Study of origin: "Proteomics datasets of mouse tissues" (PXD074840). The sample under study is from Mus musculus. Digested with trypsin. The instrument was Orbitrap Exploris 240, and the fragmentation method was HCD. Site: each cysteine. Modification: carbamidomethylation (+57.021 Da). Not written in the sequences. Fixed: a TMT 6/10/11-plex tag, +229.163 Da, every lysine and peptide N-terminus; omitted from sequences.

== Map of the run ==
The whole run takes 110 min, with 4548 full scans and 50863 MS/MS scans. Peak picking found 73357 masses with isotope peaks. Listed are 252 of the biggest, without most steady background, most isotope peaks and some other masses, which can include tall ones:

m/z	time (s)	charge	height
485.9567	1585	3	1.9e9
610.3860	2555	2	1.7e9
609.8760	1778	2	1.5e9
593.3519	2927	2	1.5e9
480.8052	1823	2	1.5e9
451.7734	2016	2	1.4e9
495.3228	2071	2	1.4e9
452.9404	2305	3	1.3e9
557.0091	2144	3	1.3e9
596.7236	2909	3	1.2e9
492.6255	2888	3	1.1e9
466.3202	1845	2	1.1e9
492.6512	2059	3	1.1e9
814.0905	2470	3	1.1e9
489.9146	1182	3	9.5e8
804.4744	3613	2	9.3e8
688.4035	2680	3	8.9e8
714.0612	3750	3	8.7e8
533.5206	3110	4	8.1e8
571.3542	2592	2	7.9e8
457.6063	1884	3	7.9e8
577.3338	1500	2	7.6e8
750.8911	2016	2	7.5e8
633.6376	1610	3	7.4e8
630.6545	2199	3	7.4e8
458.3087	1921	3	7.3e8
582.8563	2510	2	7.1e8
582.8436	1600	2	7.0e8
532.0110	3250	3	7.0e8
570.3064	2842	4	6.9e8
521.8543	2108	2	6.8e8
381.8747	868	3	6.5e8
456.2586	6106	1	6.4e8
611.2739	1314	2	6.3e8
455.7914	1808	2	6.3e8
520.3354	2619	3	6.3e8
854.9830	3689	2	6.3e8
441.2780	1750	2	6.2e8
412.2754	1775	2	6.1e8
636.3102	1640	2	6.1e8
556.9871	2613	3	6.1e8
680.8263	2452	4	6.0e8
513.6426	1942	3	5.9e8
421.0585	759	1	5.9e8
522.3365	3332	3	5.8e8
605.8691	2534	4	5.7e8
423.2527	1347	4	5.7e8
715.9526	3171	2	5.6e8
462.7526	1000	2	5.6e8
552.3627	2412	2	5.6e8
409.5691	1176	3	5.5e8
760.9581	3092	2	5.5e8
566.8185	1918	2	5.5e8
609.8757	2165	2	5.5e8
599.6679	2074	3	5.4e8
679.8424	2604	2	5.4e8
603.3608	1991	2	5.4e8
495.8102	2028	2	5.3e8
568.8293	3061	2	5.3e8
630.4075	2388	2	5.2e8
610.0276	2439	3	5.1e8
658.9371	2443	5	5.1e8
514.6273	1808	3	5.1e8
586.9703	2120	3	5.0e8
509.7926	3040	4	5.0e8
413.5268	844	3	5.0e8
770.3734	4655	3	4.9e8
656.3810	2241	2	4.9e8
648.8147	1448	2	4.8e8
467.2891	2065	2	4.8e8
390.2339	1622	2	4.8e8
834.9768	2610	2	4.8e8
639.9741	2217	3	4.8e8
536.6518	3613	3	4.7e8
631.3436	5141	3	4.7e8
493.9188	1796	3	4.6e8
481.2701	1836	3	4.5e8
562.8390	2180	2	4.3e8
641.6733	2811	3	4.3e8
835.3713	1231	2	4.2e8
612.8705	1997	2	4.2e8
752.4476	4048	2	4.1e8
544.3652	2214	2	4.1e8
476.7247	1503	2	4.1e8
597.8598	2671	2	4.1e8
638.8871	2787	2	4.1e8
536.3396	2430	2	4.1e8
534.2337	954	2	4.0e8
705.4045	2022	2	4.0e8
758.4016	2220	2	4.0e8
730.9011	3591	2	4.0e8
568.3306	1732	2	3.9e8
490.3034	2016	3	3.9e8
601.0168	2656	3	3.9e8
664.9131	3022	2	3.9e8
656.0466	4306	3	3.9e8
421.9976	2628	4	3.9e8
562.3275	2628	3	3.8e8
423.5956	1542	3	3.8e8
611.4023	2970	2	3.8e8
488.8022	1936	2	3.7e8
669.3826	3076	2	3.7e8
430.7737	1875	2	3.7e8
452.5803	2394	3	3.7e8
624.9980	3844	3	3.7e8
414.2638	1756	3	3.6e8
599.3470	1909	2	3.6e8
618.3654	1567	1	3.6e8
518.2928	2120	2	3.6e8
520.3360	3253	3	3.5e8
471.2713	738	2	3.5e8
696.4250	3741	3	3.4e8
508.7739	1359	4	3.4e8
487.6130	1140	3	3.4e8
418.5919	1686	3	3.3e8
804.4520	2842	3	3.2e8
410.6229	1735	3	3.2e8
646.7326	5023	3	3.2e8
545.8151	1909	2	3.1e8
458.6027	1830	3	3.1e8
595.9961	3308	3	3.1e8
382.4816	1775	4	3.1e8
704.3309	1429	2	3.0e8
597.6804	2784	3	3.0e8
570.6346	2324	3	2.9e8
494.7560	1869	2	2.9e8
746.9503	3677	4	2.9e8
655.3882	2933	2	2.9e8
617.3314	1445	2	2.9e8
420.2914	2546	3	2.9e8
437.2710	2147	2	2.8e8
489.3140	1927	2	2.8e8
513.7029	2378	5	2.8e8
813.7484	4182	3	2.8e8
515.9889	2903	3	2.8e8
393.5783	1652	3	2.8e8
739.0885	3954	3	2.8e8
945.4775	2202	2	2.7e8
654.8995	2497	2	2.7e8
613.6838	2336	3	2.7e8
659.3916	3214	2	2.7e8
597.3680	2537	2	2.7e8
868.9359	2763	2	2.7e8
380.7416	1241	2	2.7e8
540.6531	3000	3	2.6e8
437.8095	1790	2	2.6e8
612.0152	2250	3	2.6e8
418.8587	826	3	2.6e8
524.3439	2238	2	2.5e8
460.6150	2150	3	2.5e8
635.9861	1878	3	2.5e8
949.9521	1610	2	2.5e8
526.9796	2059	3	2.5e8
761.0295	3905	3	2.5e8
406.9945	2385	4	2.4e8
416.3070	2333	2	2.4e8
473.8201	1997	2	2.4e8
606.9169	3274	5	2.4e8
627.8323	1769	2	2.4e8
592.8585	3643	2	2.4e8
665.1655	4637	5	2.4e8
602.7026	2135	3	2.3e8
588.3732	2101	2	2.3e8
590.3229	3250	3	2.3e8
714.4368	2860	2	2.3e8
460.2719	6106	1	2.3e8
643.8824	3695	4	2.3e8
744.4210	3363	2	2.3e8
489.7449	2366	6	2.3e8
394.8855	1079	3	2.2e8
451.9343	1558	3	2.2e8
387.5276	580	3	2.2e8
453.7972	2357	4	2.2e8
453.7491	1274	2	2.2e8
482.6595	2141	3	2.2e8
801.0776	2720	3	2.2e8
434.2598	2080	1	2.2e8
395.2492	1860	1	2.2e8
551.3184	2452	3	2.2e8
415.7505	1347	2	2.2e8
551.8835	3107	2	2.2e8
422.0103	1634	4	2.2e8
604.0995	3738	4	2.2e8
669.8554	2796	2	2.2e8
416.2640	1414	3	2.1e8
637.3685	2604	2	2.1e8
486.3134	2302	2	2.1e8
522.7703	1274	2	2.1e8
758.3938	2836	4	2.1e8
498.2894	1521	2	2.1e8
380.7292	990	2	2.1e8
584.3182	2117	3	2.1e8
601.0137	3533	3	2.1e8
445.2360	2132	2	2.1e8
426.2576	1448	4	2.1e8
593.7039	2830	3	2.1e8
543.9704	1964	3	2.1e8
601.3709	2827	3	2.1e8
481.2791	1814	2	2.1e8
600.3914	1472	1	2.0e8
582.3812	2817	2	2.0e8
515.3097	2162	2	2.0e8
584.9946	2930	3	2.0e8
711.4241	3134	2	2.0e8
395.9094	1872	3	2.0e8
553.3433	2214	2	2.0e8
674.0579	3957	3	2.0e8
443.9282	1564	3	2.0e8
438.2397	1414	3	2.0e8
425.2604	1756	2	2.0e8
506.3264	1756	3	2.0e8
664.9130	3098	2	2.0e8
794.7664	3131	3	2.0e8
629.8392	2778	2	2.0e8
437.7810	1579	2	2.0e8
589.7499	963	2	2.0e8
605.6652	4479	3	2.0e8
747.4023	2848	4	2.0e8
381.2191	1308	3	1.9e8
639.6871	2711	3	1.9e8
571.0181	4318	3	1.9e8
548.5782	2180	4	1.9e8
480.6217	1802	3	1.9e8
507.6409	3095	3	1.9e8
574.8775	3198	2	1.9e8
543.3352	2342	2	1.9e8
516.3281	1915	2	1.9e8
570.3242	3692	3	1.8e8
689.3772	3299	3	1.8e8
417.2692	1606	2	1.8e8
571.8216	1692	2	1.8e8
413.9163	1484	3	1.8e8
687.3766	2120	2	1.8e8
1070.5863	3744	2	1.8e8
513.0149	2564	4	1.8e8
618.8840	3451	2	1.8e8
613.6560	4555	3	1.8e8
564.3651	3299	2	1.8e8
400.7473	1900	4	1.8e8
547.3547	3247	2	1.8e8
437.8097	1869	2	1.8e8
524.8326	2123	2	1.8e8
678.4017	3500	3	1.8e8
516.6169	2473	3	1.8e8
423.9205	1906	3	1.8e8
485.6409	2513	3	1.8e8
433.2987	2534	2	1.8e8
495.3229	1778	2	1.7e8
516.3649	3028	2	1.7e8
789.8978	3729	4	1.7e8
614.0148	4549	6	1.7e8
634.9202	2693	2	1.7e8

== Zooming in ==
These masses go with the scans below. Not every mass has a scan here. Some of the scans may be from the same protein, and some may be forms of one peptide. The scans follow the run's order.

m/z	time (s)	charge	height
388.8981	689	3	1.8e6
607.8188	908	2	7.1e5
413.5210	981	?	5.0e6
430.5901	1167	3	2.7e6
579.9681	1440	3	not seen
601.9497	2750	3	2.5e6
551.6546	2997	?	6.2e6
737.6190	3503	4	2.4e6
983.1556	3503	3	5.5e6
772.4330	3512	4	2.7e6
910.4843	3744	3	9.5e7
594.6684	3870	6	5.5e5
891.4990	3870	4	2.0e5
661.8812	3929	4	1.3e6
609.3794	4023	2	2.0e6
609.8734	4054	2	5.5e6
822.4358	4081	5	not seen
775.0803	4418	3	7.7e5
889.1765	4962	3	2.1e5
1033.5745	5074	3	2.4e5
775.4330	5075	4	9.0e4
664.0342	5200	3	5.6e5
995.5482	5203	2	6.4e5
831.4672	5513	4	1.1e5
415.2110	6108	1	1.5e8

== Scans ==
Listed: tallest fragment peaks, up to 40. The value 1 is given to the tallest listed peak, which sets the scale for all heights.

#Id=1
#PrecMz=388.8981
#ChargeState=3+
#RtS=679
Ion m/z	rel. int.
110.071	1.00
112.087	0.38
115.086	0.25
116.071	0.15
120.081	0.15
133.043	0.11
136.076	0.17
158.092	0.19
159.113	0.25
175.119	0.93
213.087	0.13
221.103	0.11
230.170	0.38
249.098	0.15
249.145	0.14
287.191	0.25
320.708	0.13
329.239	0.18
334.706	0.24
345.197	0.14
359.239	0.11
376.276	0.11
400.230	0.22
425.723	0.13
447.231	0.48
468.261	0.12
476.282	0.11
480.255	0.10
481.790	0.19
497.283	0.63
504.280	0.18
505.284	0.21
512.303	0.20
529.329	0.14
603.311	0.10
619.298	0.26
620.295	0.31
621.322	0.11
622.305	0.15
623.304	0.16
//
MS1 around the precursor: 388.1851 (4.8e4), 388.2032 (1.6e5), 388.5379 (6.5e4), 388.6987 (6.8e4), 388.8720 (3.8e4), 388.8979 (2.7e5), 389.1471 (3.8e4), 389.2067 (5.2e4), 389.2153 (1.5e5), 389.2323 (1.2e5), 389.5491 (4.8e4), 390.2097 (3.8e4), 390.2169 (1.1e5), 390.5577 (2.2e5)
Interpretation: GPQRPPQR
How sure: 99%
Protein: Monocarboxylate transporter 4 (Slc16a3, P57787)
Matched peaks: 175.119 -> y1, 400.230 -> y3, 497.283 -> y4, 249.145 -> y4²⁺, 287.191 -> b1, 512.303 -> b3, 334.706 -> b4²⁺, 158.092 -> y1-NH3, 480.255 -> y4-NH3, 112.087 -> immonium R-NH3, 230.170 -> whole tag

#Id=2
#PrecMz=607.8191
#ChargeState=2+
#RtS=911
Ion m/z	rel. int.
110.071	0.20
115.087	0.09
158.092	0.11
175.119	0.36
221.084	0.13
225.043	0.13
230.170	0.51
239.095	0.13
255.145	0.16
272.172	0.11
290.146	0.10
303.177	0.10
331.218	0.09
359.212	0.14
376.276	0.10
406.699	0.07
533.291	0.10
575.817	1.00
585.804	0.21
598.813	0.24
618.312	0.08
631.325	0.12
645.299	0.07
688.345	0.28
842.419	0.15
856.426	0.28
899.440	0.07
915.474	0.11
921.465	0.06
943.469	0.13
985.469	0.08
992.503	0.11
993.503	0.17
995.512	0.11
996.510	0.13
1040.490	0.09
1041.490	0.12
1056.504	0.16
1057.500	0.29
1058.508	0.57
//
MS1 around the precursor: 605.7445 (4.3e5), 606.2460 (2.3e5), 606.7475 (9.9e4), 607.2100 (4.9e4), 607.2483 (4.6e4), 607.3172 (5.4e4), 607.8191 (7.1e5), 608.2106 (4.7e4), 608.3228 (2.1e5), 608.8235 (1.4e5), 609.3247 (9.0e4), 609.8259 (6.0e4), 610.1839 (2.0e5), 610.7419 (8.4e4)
Interpretation: EGSAGGPGTPR
How sure: 99%
Protein: Smoothelin (Smtn, Q921U8)
Matched peaks: 175.119 -> y1, 272.172 -> y2, 856.426 -> y10, 359.212 -> b1, 631.325 -> b5, 688.345 -> b6, 842.419 -> b8, 943.469 -> b9, 158.092 -> y1-NH3, 255.145 -> y2-NH3, 331.218 -> a1, 915.474 -> a9, 598.813 -> parent-H2O²⁺, 230.170 -> whole tag

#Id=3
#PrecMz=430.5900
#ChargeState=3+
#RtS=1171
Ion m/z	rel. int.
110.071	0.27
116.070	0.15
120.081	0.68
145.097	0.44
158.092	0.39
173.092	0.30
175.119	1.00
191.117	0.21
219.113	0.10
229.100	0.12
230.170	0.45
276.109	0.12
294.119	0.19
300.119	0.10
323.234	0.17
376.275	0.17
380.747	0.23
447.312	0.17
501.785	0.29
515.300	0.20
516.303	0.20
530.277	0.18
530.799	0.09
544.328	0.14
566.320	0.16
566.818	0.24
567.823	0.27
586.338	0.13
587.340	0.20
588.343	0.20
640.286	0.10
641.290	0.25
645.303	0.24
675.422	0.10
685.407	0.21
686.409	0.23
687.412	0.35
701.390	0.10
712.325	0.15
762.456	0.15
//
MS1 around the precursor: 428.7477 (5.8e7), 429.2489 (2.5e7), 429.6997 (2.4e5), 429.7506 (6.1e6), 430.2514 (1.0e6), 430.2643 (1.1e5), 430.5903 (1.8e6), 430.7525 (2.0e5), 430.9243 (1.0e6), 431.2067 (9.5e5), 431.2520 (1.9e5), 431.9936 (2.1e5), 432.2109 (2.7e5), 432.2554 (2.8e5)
Interpretation: GQDDKIR
How sure: 95%
Protein: EH domain-containing protein 4 (Ehd4, Q9EQP2)
Matched peaks: 175.119 -> y1, 323.234 -> y3²⁺, 380.747 -> y4²⁺, 530.277 -> b3, 645.303 -> b4, 501.785 -> b5²⁺, 158.092 -> y1-NH3, 230.170 -> whole tag

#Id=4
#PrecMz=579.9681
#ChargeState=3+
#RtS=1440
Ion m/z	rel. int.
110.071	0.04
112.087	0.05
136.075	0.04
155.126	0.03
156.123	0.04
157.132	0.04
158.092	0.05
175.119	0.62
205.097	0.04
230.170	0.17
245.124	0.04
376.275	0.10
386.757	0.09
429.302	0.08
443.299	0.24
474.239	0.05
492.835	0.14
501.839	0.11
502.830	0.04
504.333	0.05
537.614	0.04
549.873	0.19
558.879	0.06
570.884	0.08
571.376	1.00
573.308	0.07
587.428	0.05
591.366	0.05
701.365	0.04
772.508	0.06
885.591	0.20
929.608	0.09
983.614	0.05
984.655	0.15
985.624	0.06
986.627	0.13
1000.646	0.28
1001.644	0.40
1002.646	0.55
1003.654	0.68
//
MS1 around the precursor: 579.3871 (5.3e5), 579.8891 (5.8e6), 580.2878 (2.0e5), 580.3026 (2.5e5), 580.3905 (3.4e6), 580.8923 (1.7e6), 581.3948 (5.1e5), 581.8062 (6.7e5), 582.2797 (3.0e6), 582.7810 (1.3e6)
Interpretation: unknown

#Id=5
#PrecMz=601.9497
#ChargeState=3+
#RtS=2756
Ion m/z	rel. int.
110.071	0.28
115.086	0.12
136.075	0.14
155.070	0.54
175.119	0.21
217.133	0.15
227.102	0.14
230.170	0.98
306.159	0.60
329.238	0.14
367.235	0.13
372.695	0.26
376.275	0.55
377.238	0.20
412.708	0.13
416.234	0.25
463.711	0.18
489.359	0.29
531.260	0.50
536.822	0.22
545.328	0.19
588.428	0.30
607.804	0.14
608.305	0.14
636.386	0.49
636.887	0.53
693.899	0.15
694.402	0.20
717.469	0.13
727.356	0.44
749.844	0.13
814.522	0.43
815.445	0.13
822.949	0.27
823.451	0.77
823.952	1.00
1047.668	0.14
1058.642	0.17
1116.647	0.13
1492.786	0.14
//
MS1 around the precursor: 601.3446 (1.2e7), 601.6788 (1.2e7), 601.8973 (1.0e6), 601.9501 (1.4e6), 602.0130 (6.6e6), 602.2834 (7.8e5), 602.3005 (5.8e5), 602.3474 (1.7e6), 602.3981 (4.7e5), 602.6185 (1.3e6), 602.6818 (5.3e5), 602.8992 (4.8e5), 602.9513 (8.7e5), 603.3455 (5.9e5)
Interpretation: FPAMSDAYDRDMR
How sure: 90%
Protein: Purine nucleoside phosphorylase (Pnp, P23492)
Matched peaks: 175.119 -> y1, 306.159 -> y2, 463.711 -> y7²⁺, 377.238 -> b1, 545.328 -> b3, 749.844 -> b11²⁺, 136.075 -> immonium Y, 230.170 -> whole tag

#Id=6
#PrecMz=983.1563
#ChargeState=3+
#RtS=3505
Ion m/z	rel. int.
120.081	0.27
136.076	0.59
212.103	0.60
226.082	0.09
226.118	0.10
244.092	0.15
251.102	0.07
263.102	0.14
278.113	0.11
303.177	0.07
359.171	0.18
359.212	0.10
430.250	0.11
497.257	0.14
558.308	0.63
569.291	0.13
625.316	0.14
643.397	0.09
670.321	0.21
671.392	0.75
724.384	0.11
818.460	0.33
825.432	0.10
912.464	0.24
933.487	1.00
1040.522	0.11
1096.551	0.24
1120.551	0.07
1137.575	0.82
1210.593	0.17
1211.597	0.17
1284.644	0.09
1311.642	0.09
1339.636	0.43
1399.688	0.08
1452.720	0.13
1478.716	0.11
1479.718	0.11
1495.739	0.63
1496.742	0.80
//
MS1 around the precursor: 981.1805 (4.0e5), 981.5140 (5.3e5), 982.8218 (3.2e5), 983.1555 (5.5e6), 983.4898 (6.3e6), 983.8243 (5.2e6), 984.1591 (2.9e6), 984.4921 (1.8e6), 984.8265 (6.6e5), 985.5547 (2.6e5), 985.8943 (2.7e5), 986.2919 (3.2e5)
Interpretation: EAQIFDYNEIPNFPQSTVQGHAGR
How sure: 99%
Protein: Purine nucleoside phosphorylase (Pnp, P23492)
Matched peaks: 303.177 -> y3, 497.257 -> y5, 625.316 -> y6, 724.384 -> y7, 825.432 -> y8, 912.464 -> y9, 1040.522 -> y10, 1137.575 -> y11, 569.291 -> y11²⁺, 1284.644 -> y12, 1495.739 -> y14, 359.212 -> b1, 430.250 -> b2, 558.308 -> b3, 671.392 -> b4, 818.460 -> b5, 933.487 -> b6, 1096.551 -> b7, 1210.593 -> b8, 1339.636 -> b9, 1452.720 -> b10, 1120.551 -> y11-NH3, 1478.716 -> y14-NH3, 643.397 -> a4, 1311.642 -> a9, 212.103 -> int PN, 226.082 -> int NE-H2O, 226.118 -> int PQ, 244.092 -> int NE, 263.102 -> int FD, 278.113 -> int YN, 359.171 -> int PNF, 120.081 -> immonium F, 136.076 -> immonium Y, 1211.597 -> b8 isotope, 1479.718 -> y14-NH3 isotope, 1496.742 -> y14 isotope

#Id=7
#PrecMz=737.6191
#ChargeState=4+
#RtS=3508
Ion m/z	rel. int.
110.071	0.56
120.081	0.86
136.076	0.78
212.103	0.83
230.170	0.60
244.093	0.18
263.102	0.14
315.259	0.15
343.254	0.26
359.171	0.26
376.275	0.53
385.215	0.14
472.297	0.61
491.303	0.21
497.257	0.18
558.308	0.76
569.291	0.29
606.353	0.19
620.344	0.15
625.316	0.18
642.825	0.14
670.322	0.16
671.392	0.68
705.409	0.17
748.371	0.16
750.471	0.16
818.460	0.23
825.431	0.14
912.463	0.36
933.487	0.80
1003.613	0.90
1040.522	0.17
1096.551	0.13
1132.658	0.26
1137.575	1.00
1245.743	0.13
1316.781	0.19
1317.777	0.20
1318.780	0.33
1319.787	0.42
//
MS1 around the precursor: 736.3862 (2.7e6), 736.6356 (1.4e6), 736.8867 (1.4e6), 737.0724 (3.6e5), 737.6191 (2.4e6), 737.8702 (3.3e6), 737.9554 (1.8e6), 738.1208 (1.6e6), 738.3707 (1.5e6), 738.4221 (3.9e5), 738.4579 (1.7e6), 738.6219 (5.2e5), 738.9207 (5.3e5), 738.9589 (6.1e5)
The same neutral mass as scan 6, at another charge and at about the same time. Shared peaks include that scan's b7, y5, y6, y8, y9, y10, y11 and y11²⁺.
Interpretation: EAQIFDYNEIPNFPQSTVQGHAGR
How sure: 99%
Protein: Purine nucleoside phosphorylase (Pnp, P23492)
Matched peaks: 497.257 -> y5, 625.316 -> y6, 825.431 -> y8, 912.463 -> y9, 1040.522 -> y10, 1137.575 -> y11, 569.291 -> y11²⁺, 642.825 -> y12²⁺, 748.371 -> y14²⁺, 558.308 -> b3, 671.392 -> b4, 818.460 -> b5, 933.487 -> b6, 1096.551 -> b7, 212.103 -> int PN, 244.093 -> int NE, 263.102 -> int FD, 359.171 -> int PNF, 110.071 -> immonium H, 120.081 -> immonium F, 136.076 -> immonium Y, 230.170 -> whole tag

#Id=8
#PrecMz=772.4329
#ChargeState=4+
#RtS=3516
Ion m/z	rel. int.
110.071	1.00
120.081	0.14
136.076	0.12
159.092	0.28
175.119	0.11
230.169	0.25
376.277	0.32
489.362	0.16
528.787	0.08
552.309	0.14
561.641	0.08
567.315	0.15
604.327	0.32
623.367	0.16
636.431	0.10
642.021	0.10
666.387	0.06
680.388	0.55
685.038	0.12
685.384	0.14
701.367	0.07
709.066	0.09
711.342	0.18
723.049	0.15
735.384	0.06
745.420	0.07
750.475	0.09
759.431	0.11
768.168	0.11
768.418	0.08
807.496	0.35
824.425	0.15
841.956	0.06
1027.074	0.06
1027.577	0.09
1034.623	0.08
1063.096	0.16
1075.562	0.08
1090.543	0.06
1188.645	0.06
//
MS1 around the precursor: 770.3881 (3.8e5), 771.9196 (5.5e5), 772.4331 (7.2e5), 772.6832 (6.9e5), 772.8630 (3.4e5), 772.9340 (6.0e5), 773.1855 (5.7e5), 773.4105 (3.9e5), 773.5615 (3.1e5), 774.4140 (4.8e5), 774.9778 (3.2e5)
Interpretation: KVNESTQNWHQLENIGNFIK
How sure: 99%
Protein: Calponin-1 (Cnn1, Q08091)
Matched peaks: 376.277 -> y1, 489.362 -> y2, 636.431 -> y3, 750.475 -> y4, 807.496 -> y5, 1034.623 -> y7, 623.367 -> b7²⁺, 680.388 -> b8²⁺, 841.956 -> b10²⁺, 561.641 -> b10³⁺, 604.327 -> b11³⁺, 642.021 -> b12³⁺, 685.038 -> b13³⁺, 723.049 -> b14³⁺, 1075.562 -> b14-NH3²⁺, 110.071 -> immonium H, 120.081 -> immonium F, 159.092 -> immonium W, 230.169 -> whole tag

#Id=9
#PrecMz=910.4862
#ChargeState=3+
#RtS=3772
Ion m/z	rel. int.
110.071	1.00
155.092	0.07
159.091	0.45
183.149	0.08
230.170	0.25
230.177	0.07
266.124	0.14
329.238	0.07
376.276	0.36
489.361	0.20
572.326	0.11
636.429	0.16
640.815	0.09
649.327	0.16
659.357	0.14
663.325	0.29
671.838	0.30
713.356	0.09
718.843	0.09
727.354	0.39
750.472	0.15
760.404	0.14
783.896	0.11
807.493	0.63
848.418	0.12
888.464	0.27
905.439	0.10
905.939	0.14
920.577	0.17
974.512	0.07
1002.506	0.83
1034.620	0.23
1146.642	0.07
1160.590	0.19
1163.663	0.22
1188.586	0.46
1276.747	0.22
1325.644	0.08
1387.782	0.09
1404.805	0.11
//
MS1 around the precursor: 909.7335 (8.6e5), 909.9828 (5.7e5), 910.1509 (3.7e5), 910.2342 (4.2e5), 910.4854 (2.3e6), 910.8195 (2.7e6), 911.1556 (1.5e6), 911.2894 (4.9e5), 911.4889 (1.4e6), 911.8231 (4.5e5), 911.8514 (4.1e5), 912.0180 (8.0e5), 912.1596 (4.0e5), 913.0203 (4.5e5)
Against scan 8, the neutral mass is about 357.27 Da lighter. Shared peaks include that scan's y1, y2, y3, y4, y5 and y7. Moved by the same mass, divided by the ion's charge: scan 8's b10²⁺ to 663.325 (b9²⁺ here).
Interpretation: VNESTQNWHQLENIGNFIK
How sure: 99%
Protein: Calponin-1 (Cnn1, Q08091)
Matched peaks: 376.276 -> y1, 489.361 -> y2, 636.429 -> y3, 750.472 -> y4, 807.493 -> y5, 920.577 -> y6, 1034.620 -> y7, 1163.663 -> y8, 1276.747 -> y9, 1404.805 -> y10, 329.238 -> b1, 572.326 -> b3, 659.357 -> b4, 760.404 -> b5, 888.464 -> b6, 1002.506 -> b7, 1188.586 -> b8, 1325.644 -> b9, 663.325 -> b9²⁺, 727.354 -> b10²⁺, 783.896 -> b11²⁺, 848.418 -> b12²⁺, 905.439 -> b13²⁺, 1146.642 -> y8-NH3, 1387.782 -> y10-NH3, 718.843 -> b10-NH3²⁺, 974.512 -> a7, 1160.590 -> a8, 266.124 -> int HQ, 110.071 -> immonium H, 159.091 -> immonium W, 230.170 -> whole tag, 905.939 -> b13²⁺ isotope

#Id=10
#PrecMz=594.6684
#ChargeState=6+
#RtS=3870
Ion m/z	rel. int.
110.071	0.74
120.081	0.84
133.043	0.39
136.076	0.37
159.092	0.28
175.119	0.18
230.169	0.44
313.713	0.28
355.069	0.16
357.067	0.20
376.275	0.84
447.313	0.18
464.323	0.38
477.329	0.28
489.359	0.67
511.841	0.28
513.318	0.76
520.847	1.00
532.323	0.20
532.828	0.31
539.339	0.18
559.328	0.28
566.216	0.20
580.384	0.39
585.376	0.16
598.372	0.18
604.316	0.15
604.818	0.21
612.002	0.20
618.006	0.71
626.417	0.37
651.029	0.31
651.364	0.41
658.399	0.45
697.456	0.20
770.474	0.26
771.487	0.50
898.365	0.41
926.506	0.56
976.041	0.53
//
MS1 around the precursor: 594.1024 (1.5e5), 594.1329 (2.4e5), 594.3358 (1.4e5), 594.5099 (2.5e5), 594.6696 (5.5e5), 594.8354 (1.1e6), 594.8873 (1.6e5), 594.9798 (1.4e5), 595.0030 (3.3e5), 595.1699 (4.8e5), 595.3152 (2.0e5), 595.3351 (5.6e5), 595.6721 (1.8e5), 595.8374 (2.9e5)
Interpretation: WLLQHTEYRPQVAVICGSGLGGLTAHLK
How sure: 90%
Protein: Purine nucleoside phosphorylase (Pnp, P23492)
Matched peaks: 376.275 -> y1, 489.359 -> y2, 626.417 -> y3, 313.713 -> y3²⁺, 697.456 -> y4, 513.318 -> y8²⁺, 598.372 -> y10²⁺, 770.474 -> b4, 926.506 -> b13²⁺, 618.006 -> b13³⁺, 976.041 -> b14²⁺, 651.029 -> b14³⁺, 110.071 -> immonium H, 133.043 -> immonium C(cam), 136.076 -> immonium Y, 159.092 -> immonium W, 230.169 -> whole tag, 651.364 -> b14³⁺ isotope

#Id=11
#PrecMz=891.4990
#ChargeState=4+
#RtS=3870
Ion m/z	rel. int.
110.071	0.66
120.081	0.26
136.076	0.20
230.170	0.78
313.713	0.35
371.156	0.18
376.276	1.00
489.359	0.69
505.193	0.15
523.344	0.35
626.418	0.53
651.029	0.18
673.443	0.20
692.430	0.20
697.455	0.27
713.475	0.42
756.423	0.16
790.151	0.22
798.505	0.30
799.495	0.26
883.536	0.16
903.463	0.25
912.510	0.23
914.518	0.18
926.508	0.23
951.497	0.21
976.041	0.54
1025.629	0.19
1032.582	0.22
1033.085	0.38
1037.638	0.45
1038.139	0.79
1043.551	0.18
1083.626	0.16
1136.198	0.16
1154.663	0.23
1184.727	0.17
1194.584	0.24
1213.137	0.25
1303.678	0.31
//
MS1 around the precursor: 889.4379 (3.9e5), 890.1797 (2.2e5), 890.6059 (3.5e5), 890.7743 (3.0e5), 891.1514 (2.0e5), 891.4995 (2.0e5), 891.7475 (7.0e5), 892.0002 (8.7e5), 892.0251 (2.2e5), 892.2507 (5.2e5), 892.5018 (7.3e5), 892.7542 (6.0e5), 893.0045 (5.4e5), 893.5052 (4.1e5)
The same neutral mass as scan 10, in a different charge state and at about the same time. Shared peaks include scan 10's b13²⁺, b14²⁺, b14³⁺, y1, y2, y3, y3²⁺ and y4.
Interpretation: WLLQHTEYRPQVAVICGSGLGGLTAHLK
How sure: 90%
Protein: Purine nucleoside phosphorylase (Pnp, P23492)
Matched peaks: 376.276 -> y1, 489.359 -> y2, 626.418 -> y3, 313.713 -> y3²⁺, 697.455 -> y4, 798.505 -> y5, 1025.629 -> y8, 926.508 -> b13²⁺, 976.041 -> b14²⁺, 651.029 -> b14³⁺, 1032.582 -> b15²⁺, 1213.137 -> b19²⁺, 110.071 -> immonium H, 136.076 -> immonium Y, 230.170 -> whole tag, 1033.085 -> b15²⁺ isotope

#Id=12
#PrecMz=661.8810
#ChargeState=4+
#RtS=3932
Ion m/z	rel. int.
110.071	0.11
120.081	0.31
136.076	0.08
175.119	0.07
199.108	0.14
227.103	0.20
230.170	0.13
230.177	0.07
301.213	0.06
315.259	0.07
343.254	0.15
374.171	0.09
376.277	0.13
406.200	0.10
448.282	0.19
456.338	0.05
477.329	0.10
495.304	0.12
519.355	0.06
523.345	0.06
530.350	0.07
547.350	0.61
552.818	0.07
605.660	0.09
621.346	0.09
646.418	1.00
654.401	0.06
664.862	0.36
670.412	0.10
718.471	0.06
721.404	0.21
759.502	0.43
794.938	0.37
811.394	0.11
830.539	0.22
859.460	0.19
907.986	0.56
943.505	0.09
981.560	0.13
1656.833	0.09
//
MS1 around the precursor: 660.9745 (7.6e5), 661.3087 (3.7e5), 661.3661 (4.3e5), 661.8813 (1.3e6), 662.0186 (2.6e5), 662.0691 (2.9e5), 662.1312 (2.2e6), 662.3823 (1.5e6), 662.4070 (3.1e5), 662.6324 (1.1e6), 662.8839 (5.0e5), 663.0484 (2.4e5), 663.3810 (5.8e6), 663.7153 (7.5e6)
Interpretation: AFVVLAPEFLSHDRDQLTK
How sure: 90%
Protein: Acyl-coenzyme A synthetase ACSM2, mitochondrial (Acsm2, Q8K0L3)
Matched peaks: 376.277 -> y1, 477.329 -> y2, 718.471 -> y4, 495.304 -> y6²⁺, 552.818 -> y7²⁺, 621.346 -> y8²⁺, 664.862 -> y9²⁺, 721.404 -> y10²⁺, 794.938 -> y11²⁺, 859.460 -> y12²⁺, 907.986 -> y13²⁺, 605.660 -> y13³⁺, 943.505 -> y14²⁺, 301.213 -> b1, 448.282 -> b2, 547.350 -> b3, 646.418 -> b4, 759.502 -> b5, 830.539 -> b6, 519.355 -> a3, 199.108 -> int PE-CO, 227.103 -> int PE, 374.171 -> int PEF, 110.071 -> immonium H, 120.081 -> immonium F, 230.170 -> whole tag

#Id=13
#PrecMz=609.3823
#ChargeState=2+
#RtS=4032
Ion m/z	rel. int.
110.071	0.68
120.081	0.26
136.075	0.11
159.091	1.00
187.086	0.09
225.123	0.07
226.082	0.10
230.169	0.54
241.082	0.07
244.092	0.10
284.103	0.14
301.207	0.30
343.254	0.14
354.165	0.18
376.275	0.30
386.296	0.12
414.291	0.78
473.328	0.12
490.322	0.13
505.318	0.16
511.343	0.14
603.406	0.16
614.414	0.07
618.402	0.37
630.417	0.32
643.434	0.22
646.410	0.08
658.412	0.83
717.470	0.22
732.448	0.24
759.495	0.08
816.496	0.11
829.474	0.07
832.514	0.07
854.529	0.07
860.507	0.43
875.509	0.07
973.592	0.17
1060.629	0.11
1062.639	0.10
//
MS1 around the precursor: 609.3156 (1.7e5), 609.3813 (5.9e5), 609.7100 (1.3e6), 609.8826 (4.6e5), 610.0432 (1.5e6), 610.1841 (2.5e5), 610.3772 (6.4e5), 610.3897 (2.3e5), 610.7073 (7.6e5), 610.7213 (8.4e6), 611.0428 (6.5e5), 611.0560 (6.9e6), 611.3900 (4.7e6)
Interpretation: LVFGLLNGR
How sure: 75%
Protein: Purine nucleoside phosphorylase (Pnp, P23492), if the peptide is right
Matched peaks: 875.509 -> y8, 343.254 -> b1, 646.410 -> b4, 759.495 -> b5, 120.081 -> immonium F, 230.169 -> whole tag
Further peaks fit a co-eluting peptide: LFLEQIHVLEK/3 at m/z 609.71, with 376.275 -> y1, 490.322 -> b2, 505.318 -> y2, 603.406 -> b3, 618.402 -> y3, 717.470 -> y4, 732.448 -> b4, 854.529 -> y5, 860.507 -> b5, 973.592 -> b6

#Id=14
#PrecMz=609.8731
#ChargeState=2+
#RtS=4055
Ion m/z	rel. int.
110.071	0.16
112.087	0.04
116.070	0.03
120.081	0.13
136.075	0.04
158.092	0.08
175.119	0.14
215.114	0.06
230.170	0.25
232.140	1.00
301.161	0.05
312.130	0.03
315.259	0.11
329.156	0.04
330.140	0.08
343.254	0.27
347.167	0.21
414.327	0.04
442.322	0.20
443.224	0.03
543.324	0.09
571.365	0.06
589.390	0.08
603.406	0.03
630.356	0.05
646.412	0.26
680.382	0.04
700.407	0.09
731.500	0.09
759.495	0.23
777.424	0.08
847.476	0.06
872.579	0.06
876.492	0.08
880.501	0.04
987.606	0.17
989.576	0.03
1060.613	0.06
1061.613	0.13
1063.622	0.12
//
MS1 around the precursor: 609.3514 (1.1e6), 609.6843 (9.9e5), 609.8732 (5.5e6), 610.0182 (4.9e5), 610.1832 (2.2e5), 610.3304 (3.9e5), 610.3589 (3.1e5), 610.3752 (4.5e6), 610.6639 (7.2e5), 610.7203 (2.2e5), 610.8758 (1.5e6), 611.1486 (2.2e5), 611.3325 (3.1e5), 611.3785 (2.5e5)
Interpretation: LVFGLLN(deam)GR
How sure: 99%
Protein: Purine nucleoside phosphorylase (Pnp, P23492)
Matched peaks: 175.119 -> y1, 232.140 -> y2, 347.167 -> y3, 630.356 -> y6, 777.424 -> y7, 876.492 -> y8, 343.254 -> b1, 442.322 -> b2, 589.390 -> b3, 646.412 -> b4, 759.495 -> b5, 872.579 -> b6, 987.606 -> b7, 158.092 -> y1-NH3, 215.114 -> y2-NH3, 329.156 -> y3-H2O, 330.140 -> y3-NH3, 443.224 -> y4-NH3, 315.259 -> a1, 414.327 -> a2, 731.500 -> a5, 112.087 -> immonium R-NH3, 120.081 -> immonium F, 230.170 -> whole tag

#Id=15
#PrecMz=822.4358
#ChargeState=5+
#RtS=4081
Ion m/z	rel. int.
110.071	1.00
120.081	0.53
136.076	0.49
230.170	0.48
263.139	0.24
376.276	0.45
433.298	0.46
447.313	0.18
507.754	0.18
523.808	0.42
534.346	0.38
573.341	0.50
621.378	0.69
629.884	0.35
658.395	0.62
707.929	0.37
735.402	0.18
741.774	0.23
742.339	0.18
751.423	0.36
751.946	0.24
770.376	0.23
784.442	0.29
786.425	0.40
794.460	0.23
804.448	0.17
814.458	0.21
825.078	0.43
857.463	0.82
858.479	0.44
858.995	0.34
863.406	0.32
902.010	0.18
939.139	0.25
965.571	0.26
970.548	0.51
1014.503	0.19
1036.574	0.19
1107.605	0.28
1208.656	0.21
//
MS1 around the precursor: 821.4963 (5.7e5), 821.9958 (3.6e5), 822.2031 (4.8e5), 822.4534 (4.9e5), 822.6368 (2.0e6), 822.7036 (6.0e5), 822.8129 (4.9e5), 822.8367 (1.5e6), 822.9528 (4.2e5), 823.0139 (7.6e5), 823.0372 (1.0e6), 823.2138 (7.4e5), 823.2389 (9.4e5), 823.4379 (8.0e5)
Interpretation: FHEFHSPALEDADFENKPMILLVGQYSTGK
How sure: 90%
Protein: EH domain-containing protein 4 (Ehd4, Q9EQP2)
Matched peaks: 376.276 -> y1, 433.298 -> y2, 534.346 -> y3, 621.378 -> y4, 784.442 -> y5, 1014.503 -> b6, 507.754 -> b6²⁺, 770.376 -> b11²⁺, 863.406 -> b13²⁺, 825.078 -> b17³⁺, 110.071 -> immonium H, 120.081 -> immonium F, 136.076 -> immonium Y, 230.170 -> whole tag
Further peaks fit a co-eluting peptide: KLGCEVLGVSVDSQFTHLAWINTPR/4 at m/z 822.20, with 786.425 -> y6, 857.463 -> y7, 970.548 -> y8, 1107.605 -> y9, 1208.656 -> y10

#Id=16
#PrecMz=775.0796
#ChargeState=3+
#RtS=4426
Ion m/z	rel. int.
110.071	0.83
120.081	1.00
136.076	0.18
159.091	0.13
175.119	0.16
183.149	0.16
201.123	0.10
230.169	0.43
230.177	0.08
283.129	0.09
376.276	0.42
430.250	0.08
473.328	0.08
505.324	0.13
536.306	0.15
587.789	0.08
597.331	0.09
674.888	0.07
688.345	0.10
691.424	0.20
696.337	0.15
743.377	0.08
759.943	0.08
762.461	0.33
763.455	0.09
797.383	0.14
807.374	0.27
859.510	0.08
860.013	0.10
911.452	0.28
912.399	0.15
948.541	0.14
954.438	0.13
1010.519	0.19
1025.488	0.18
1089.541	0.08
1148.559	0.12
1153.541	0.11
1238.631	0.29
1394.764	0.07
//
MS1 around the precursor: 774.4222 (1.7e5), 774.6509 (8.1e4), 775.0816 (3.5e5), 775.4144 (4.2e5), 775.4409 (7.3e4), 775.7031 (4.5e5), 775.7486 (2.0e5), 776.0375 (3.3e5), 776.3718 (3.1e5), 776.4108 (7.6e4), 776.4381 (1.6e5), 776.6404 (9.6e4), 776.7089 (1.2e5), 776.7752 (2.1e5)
Interpretation: FNFASDVIDHWASVEK
How sure: 90%
Protein: Acyl-coenzyme A synthetase ACSM2, mitochondrial (Acsm2, Q8K0L3)
Matched peaks: 376.276 -> y1, 505.324 -> y2, 691.424 -> y4, 762.461 -> y5, 948.541 -> y6, 911.452 -> b6, 1010.519 -> b7, 1238.631 -> b9, 688.345 -> b10²⁺, 1394.764 -> y10-H2O, 110.071 -> immonium H, 120.081 -> immonium F, 159.091 -> immonium W
Further peaks fit a co-eluting peptide: TVM(ox)DDFAQFLDTCCK/3 at m/z 775.70, with 536.306 -> y2, 696.337 -> y3, 807.374 -> b5, 1025.488 -> b7, 1153.541 -> b8

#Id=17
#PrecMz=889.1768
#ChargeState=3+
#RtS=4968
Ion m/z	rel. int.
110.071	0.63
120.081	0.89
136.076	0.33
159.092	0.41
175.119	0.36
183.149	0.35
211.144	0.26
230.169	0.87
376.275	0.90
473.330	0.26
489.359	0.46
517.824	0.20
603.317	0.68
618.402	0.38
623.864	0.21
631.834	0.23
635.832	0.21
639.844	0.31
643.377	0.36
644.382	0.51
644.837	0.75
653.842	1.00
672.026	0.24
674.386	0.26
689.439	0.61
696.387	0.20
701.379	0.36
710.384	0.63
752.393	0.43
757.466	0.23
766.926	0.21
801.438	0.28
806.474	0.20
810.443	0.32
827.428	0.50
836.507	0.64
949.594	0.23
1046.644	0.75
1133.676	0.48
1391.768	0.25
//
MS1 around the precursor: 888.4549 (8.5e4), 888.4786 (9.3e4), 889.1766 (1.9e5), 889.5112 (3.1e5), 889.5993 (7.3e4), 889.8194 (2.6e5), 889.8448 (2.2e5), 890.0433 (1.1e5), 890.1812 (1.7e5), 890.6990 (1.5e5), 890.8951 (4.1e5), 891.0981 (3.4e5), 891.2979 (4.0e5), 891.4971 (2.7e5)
Interpretation: RPFSQCLSTIISPLFAELK
How sure: 99%
Protein: Serine/threonine-protein kinase 24 (Stk24, Q99KH8)
Matched peaks: 376.275 -> y1, 489.359 -> y2, 618.402 -> y3, 689.439 -> y4, 836.507 -> y5, 949.594 -> y6, 1046.644 -> y7, 1133.676 -> y8, 603.317 -> b8²⁺, 653.842 -> b9²⁺, 710.384 -> b10²⁺, 766.926 -> b11²⁺, 810.443 -> b12²⁺, 644.837 -> b9-H2O²⁺, 701.379 -> b10-H2O²⁺, 801.438 -> b12-H2O²⁺, 183.149 -> int PL-CO, 211.144 -> int PL, 120.081 -> immonium F, 230.169 -> whole tag

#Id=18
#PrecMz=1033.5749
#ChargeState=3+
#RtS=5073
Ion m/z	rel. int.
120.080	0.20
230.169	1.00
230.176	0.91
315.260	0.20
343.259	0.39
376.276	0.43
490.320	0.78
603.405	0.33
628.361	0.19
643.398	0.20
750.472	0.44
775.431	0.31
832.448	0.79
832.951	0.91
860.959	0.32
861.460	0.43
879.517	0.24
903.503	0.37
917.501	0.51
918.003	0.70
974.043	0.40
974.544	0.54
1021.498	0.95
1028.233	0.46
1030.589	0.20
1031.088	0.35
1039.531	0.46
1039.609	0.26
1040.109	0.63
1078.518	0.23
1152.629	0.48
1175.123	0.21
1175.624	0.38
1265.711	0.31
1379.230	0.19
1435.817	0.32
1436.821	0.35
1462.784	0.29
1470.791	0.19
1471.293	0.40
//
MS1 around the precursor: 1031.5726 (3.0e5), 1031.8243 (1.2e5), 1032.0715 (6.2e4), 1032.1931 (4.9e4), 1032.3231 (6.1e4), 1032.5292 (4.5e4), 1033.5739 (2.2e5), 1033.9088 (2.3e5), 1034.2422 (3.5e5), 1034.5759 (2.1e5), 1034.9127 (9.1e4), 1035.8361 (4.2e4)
Interpretation: IGNNFMDGLKDGIILCEFINK
How sure: 99%
Protein: Calponin-1 (Cnn1, Q08091)
Matched peaks: 376.276 -> y1, 490.320 -> y2, 603.405 -> y3, 750.472 -> y4, 879.517 -> y5, 1152.629 -> y7, 1265.711 -> y8, 1435.817 -> y10, 1039.609 -> y14²⁺, 628.361 -> b4, 775.431 -> b5, 1021.498 -> b7, 1078.518 -> b8, 832.448 -> b11²⁺, 860.959 -> b12²⁺, 917.501 -> b13²⁺, 974.043 -> b14²⁺, 1030.589 -> b15²⁺, 1175.123 -> b17²⁺, 1031.088 -> y14-NH3²⁺, 315.260 -> a1, 643.398 -> int DGLK, 120.080 -> immonium F, 230.169 -> whole tag, 832.951 -> b11²⁺ isotope, 861.460 -> b12²⁺ isotope, 918.003 -> b13²⁺ isotope, 974.544 -> b14²⁺ isotope, 1040.109 -> y14²⁺ isotope, 1175.624 -> b17²⁺ isotope, 1436.821 -> y10 isotope

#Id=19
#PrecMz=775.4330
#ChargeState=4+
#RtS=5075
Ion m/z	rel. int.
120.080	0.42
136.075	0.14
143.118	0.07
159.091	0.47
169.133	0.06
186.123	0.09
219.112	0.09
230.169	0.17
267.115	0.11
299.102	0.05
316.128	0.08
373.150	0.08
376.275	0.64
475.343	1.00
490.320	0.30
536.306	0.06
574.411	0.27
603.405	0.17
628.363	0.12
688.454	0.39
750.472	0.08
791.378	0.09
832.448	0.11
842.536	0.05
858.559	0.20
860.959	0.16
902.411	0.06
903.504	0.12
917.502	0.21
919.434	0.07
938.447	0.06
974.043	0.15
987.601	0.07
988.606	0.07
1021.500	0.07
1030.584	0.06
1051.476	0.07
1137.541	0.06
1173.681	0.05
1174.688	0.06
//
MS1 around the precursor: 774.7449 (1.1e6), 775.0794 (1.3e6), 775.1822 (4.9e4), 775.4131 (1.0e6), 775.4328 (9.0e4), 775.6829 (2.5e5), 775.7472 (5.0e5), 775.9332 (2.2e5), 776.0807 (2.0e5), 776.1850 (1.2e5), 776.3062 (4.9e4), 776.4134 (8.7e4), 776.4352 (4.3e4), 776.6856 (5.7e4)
The same neutral mass as scan 18, at another charge and at about the same time. Shared peaks include that scan's b12²⁺, b13²⁺, b14²⁺, b15²⁺, y1, y2, y3 and y4.
Interpretation: IGNNFMDGLKDGIILCEFINK
How sure: 99%
Protein: Calponin-1 (Cnn1, Q08091)
Matched peaks: 376.275 -> y1, 490.320 -> y2, 603.405 -> y3, 750.472 -> y4, 628.363 -> b4, 1021.500 -> b7, 832.448 -> b11²⁺, 860.959 -> b12²⁺, 917.502 -> b13²⁺, 974.043 -> b14²⁺, 1030.584 -> b15²⁺, 120.080 -> immonium F, 230.169 -> whole tag

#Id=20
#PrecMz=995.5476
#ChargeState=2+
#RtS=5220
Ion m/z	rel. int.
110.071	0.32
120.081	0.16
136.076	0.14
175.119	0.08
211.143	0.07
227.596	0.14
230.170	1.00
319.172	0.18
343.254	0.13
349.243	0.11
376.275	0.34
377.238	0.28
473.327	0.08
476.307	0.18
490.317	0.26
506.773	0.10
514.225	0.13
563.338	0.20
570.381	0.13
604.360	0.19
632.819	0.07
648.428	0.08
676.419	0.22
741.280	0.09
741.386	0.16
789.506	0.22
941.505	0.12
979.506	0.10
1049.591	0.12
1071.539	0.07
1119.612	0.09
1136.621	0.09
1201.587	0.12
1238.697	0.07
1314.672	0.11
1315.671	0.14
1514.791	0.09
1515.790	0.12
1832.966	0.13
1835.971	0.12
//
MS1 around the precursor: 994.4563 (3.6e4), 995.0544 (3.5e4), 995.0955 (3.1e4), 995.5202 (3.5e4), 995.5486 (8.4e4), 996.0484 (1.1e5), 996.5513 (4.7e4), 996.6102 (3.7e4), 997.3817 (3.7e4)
Interpretation: FVSILMESIPLPDRGS
How sure: 99%
Protein: Purine nucleoside phosphorylase (Pnp, P23492)
Matched peaks: 319.172 -> y3, 741.386 -> y7, 941.505 -> y9, 1201.587 -> y11, 1314.672 -> y12, 1514.791 -> y14, 377.238 -> b1, 476.307 -> b2, 563.338 -> b3, 676.419 -> b4, 789.506 -> b5, 1049.591 -> b7, 1136.621 -> b8, 514.225 -> y5-NH3, 349.243 -> a1, 648.428 -> a4, 120.081 -> immonium F, 230.170 -> whole tag, 1315.671 -> y12 isotope, 1515.790 -> y14 isotope

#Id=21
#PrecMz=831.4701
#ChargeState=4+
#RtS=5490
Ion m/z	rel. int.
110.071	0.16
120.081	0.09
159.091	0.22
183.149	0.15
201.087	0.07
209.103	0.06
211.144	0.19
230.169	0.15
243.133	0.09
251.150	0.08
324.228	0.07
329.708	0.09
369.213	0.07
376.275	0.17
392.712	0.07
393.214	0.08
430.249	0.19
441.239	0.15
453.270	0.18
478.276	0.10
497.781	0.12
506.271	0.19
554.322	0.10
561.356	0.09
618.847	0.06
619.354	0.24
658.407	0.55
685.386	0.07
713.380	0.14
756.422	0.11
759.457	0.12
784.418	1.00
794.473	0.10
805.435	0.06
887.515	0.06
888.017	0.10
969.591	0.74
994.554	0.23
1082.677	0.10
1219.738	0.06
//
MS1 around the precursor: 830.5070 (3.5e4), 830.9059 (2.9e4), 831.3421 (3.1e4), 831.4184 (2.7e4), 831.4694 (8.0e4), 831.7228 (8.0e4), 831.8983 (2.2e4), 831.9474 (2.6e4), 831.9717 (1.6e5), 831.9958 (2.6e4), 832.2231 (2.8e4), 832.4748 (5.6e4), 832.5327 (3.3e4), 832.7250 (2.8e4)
Interpretation: AEPWAPLLEAELWPSLAHLPLTPGQK
How sure: 99%
Protein: Protein-glucosylgalactosylhydroxylysine glucosidase (Pgghg, Q8BP56)
Matched peaks: 376.275 -> y1, 561.356 -> y3, 658.407 -> y4, 329.708 -> y4²⁺, 759.457 -> y5, 969.591 -> y7, 1082.677 -> y8, 1219.738 -> y9, 794.473 -> y13²⁺, 887.515 -> y14²⁺, 430.249 -> b2, 713.380 -> b4, 784.418 -> b5, 994.554 -> b7, 685.386 -> a4, 756.422 -> a5, 183.149 -> int PL-CO, 201.087 -> int EA, 209.103 -> int AH, 211.144 -> int PL, 243.133 -> int LE, 251.150 -> int HL, 324.228 -> int PLL, 369.213 -> int PSLA, 453.270 -> int PLLE, 506.271 -> int PSLAH, 619.354 -> int PSLAHL, 110.071 -> immonium H, 159.091 -> immonium W, 230.169 -> whole tag, 888.017 -> y14²⁺ isotope

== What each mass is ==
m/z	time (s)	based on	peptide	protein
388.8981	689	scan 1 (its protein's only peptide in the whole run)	GPQRPPQR	Slc16a3 (rests on one peptide)
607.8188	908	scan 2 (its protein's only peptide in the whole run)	EGSAGGPGTPR	Smtn (rests on one peptide)
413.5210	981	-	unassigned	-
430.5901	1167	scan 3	GQDDKIR	Ehd4
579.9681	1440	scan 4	unassigned	-
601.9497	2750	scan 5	FPAMSDAYDRDMR	Pnp
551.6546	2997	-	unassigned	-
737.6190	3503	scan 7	EAQIFDYNEIPNFPQSTVQGHAGR	Pnp
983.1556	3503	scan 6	EAQIFDYNEIPNFPQSTVQGHAGR	Pnp
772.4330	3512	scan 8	KVNESTQNWHQLENIGNFIK	Cnn1
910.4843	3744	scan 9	VNESTQNWHQLENIGNFIK	Cnn1
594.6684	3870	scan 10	WLLQHTEYRPQVAVICGSGLGGLTAHLK	Pnp
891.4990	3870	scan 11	WLLQHTEYRPQVAVICGSGLGGLTAHLK	Pnp
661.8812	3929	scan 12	AFVVLAPEFLSHDRDQLTK	Acsm2
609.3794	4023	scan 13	LVFGLLNGR (uncertain)	Pnp, if the peptide is right
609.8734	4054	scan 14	LVFGLLN(deam)GR	Pnp
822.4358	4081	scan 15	FHEFHSPALEDADFENKPMILLVGQYSTGK	Ehd4
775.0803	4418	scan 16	FNFASDVIDHWASVEK	Acsm2
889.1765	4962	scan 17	RPFSQCLSTIISPLFAELK	Stk24
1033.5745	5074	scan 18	IGNNFMDGLKDGIILCEFINK	Cnn1
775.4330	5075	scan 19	IGNNFMDGLKDGIILCEFINK	Cnn1
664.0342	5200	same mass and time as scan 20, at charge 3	FVSILMESIPLPDRGS	Pnp
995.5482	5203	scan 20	FVSILMESIPLPDRGS	Pnp
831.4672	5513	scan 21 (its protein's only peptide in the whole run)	AEPWAPLLEAELWPSLAHLPLTPGQK	Pgghg (rests on one peptide)
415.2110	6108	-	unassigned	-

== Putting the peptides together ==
- Scans 3 and 15: 2 peptides of EH domain-containing protein 4 (Ehd4, Q9EQP2). These scans cover residues 45-74 and 212-218 of its 541 residues.
- Scans 5, 6, 7, 10, 11, 14 and 20: 5 peptides of Purine nucleoside phosphorylase (Pnp, P23492). These scans cover residues 16-76, 159-171 and 274-289 of its 289 residues. Scan 13 may belong here too.
- Scans 8, 9, 18 and 19: 3 peptides of Calponin-1 (Cnn1, Q08091). These scans cover residues 46-66 and 74-93 of its 297 residues.
- Scans 12 and 16: 2 peptides of Acyl-coenzyme A synthetase ACSM2, mitochondrial (Acsm2, Q8K0L3). These scans cover residues 44-59 and 508-526 of its 575 residues.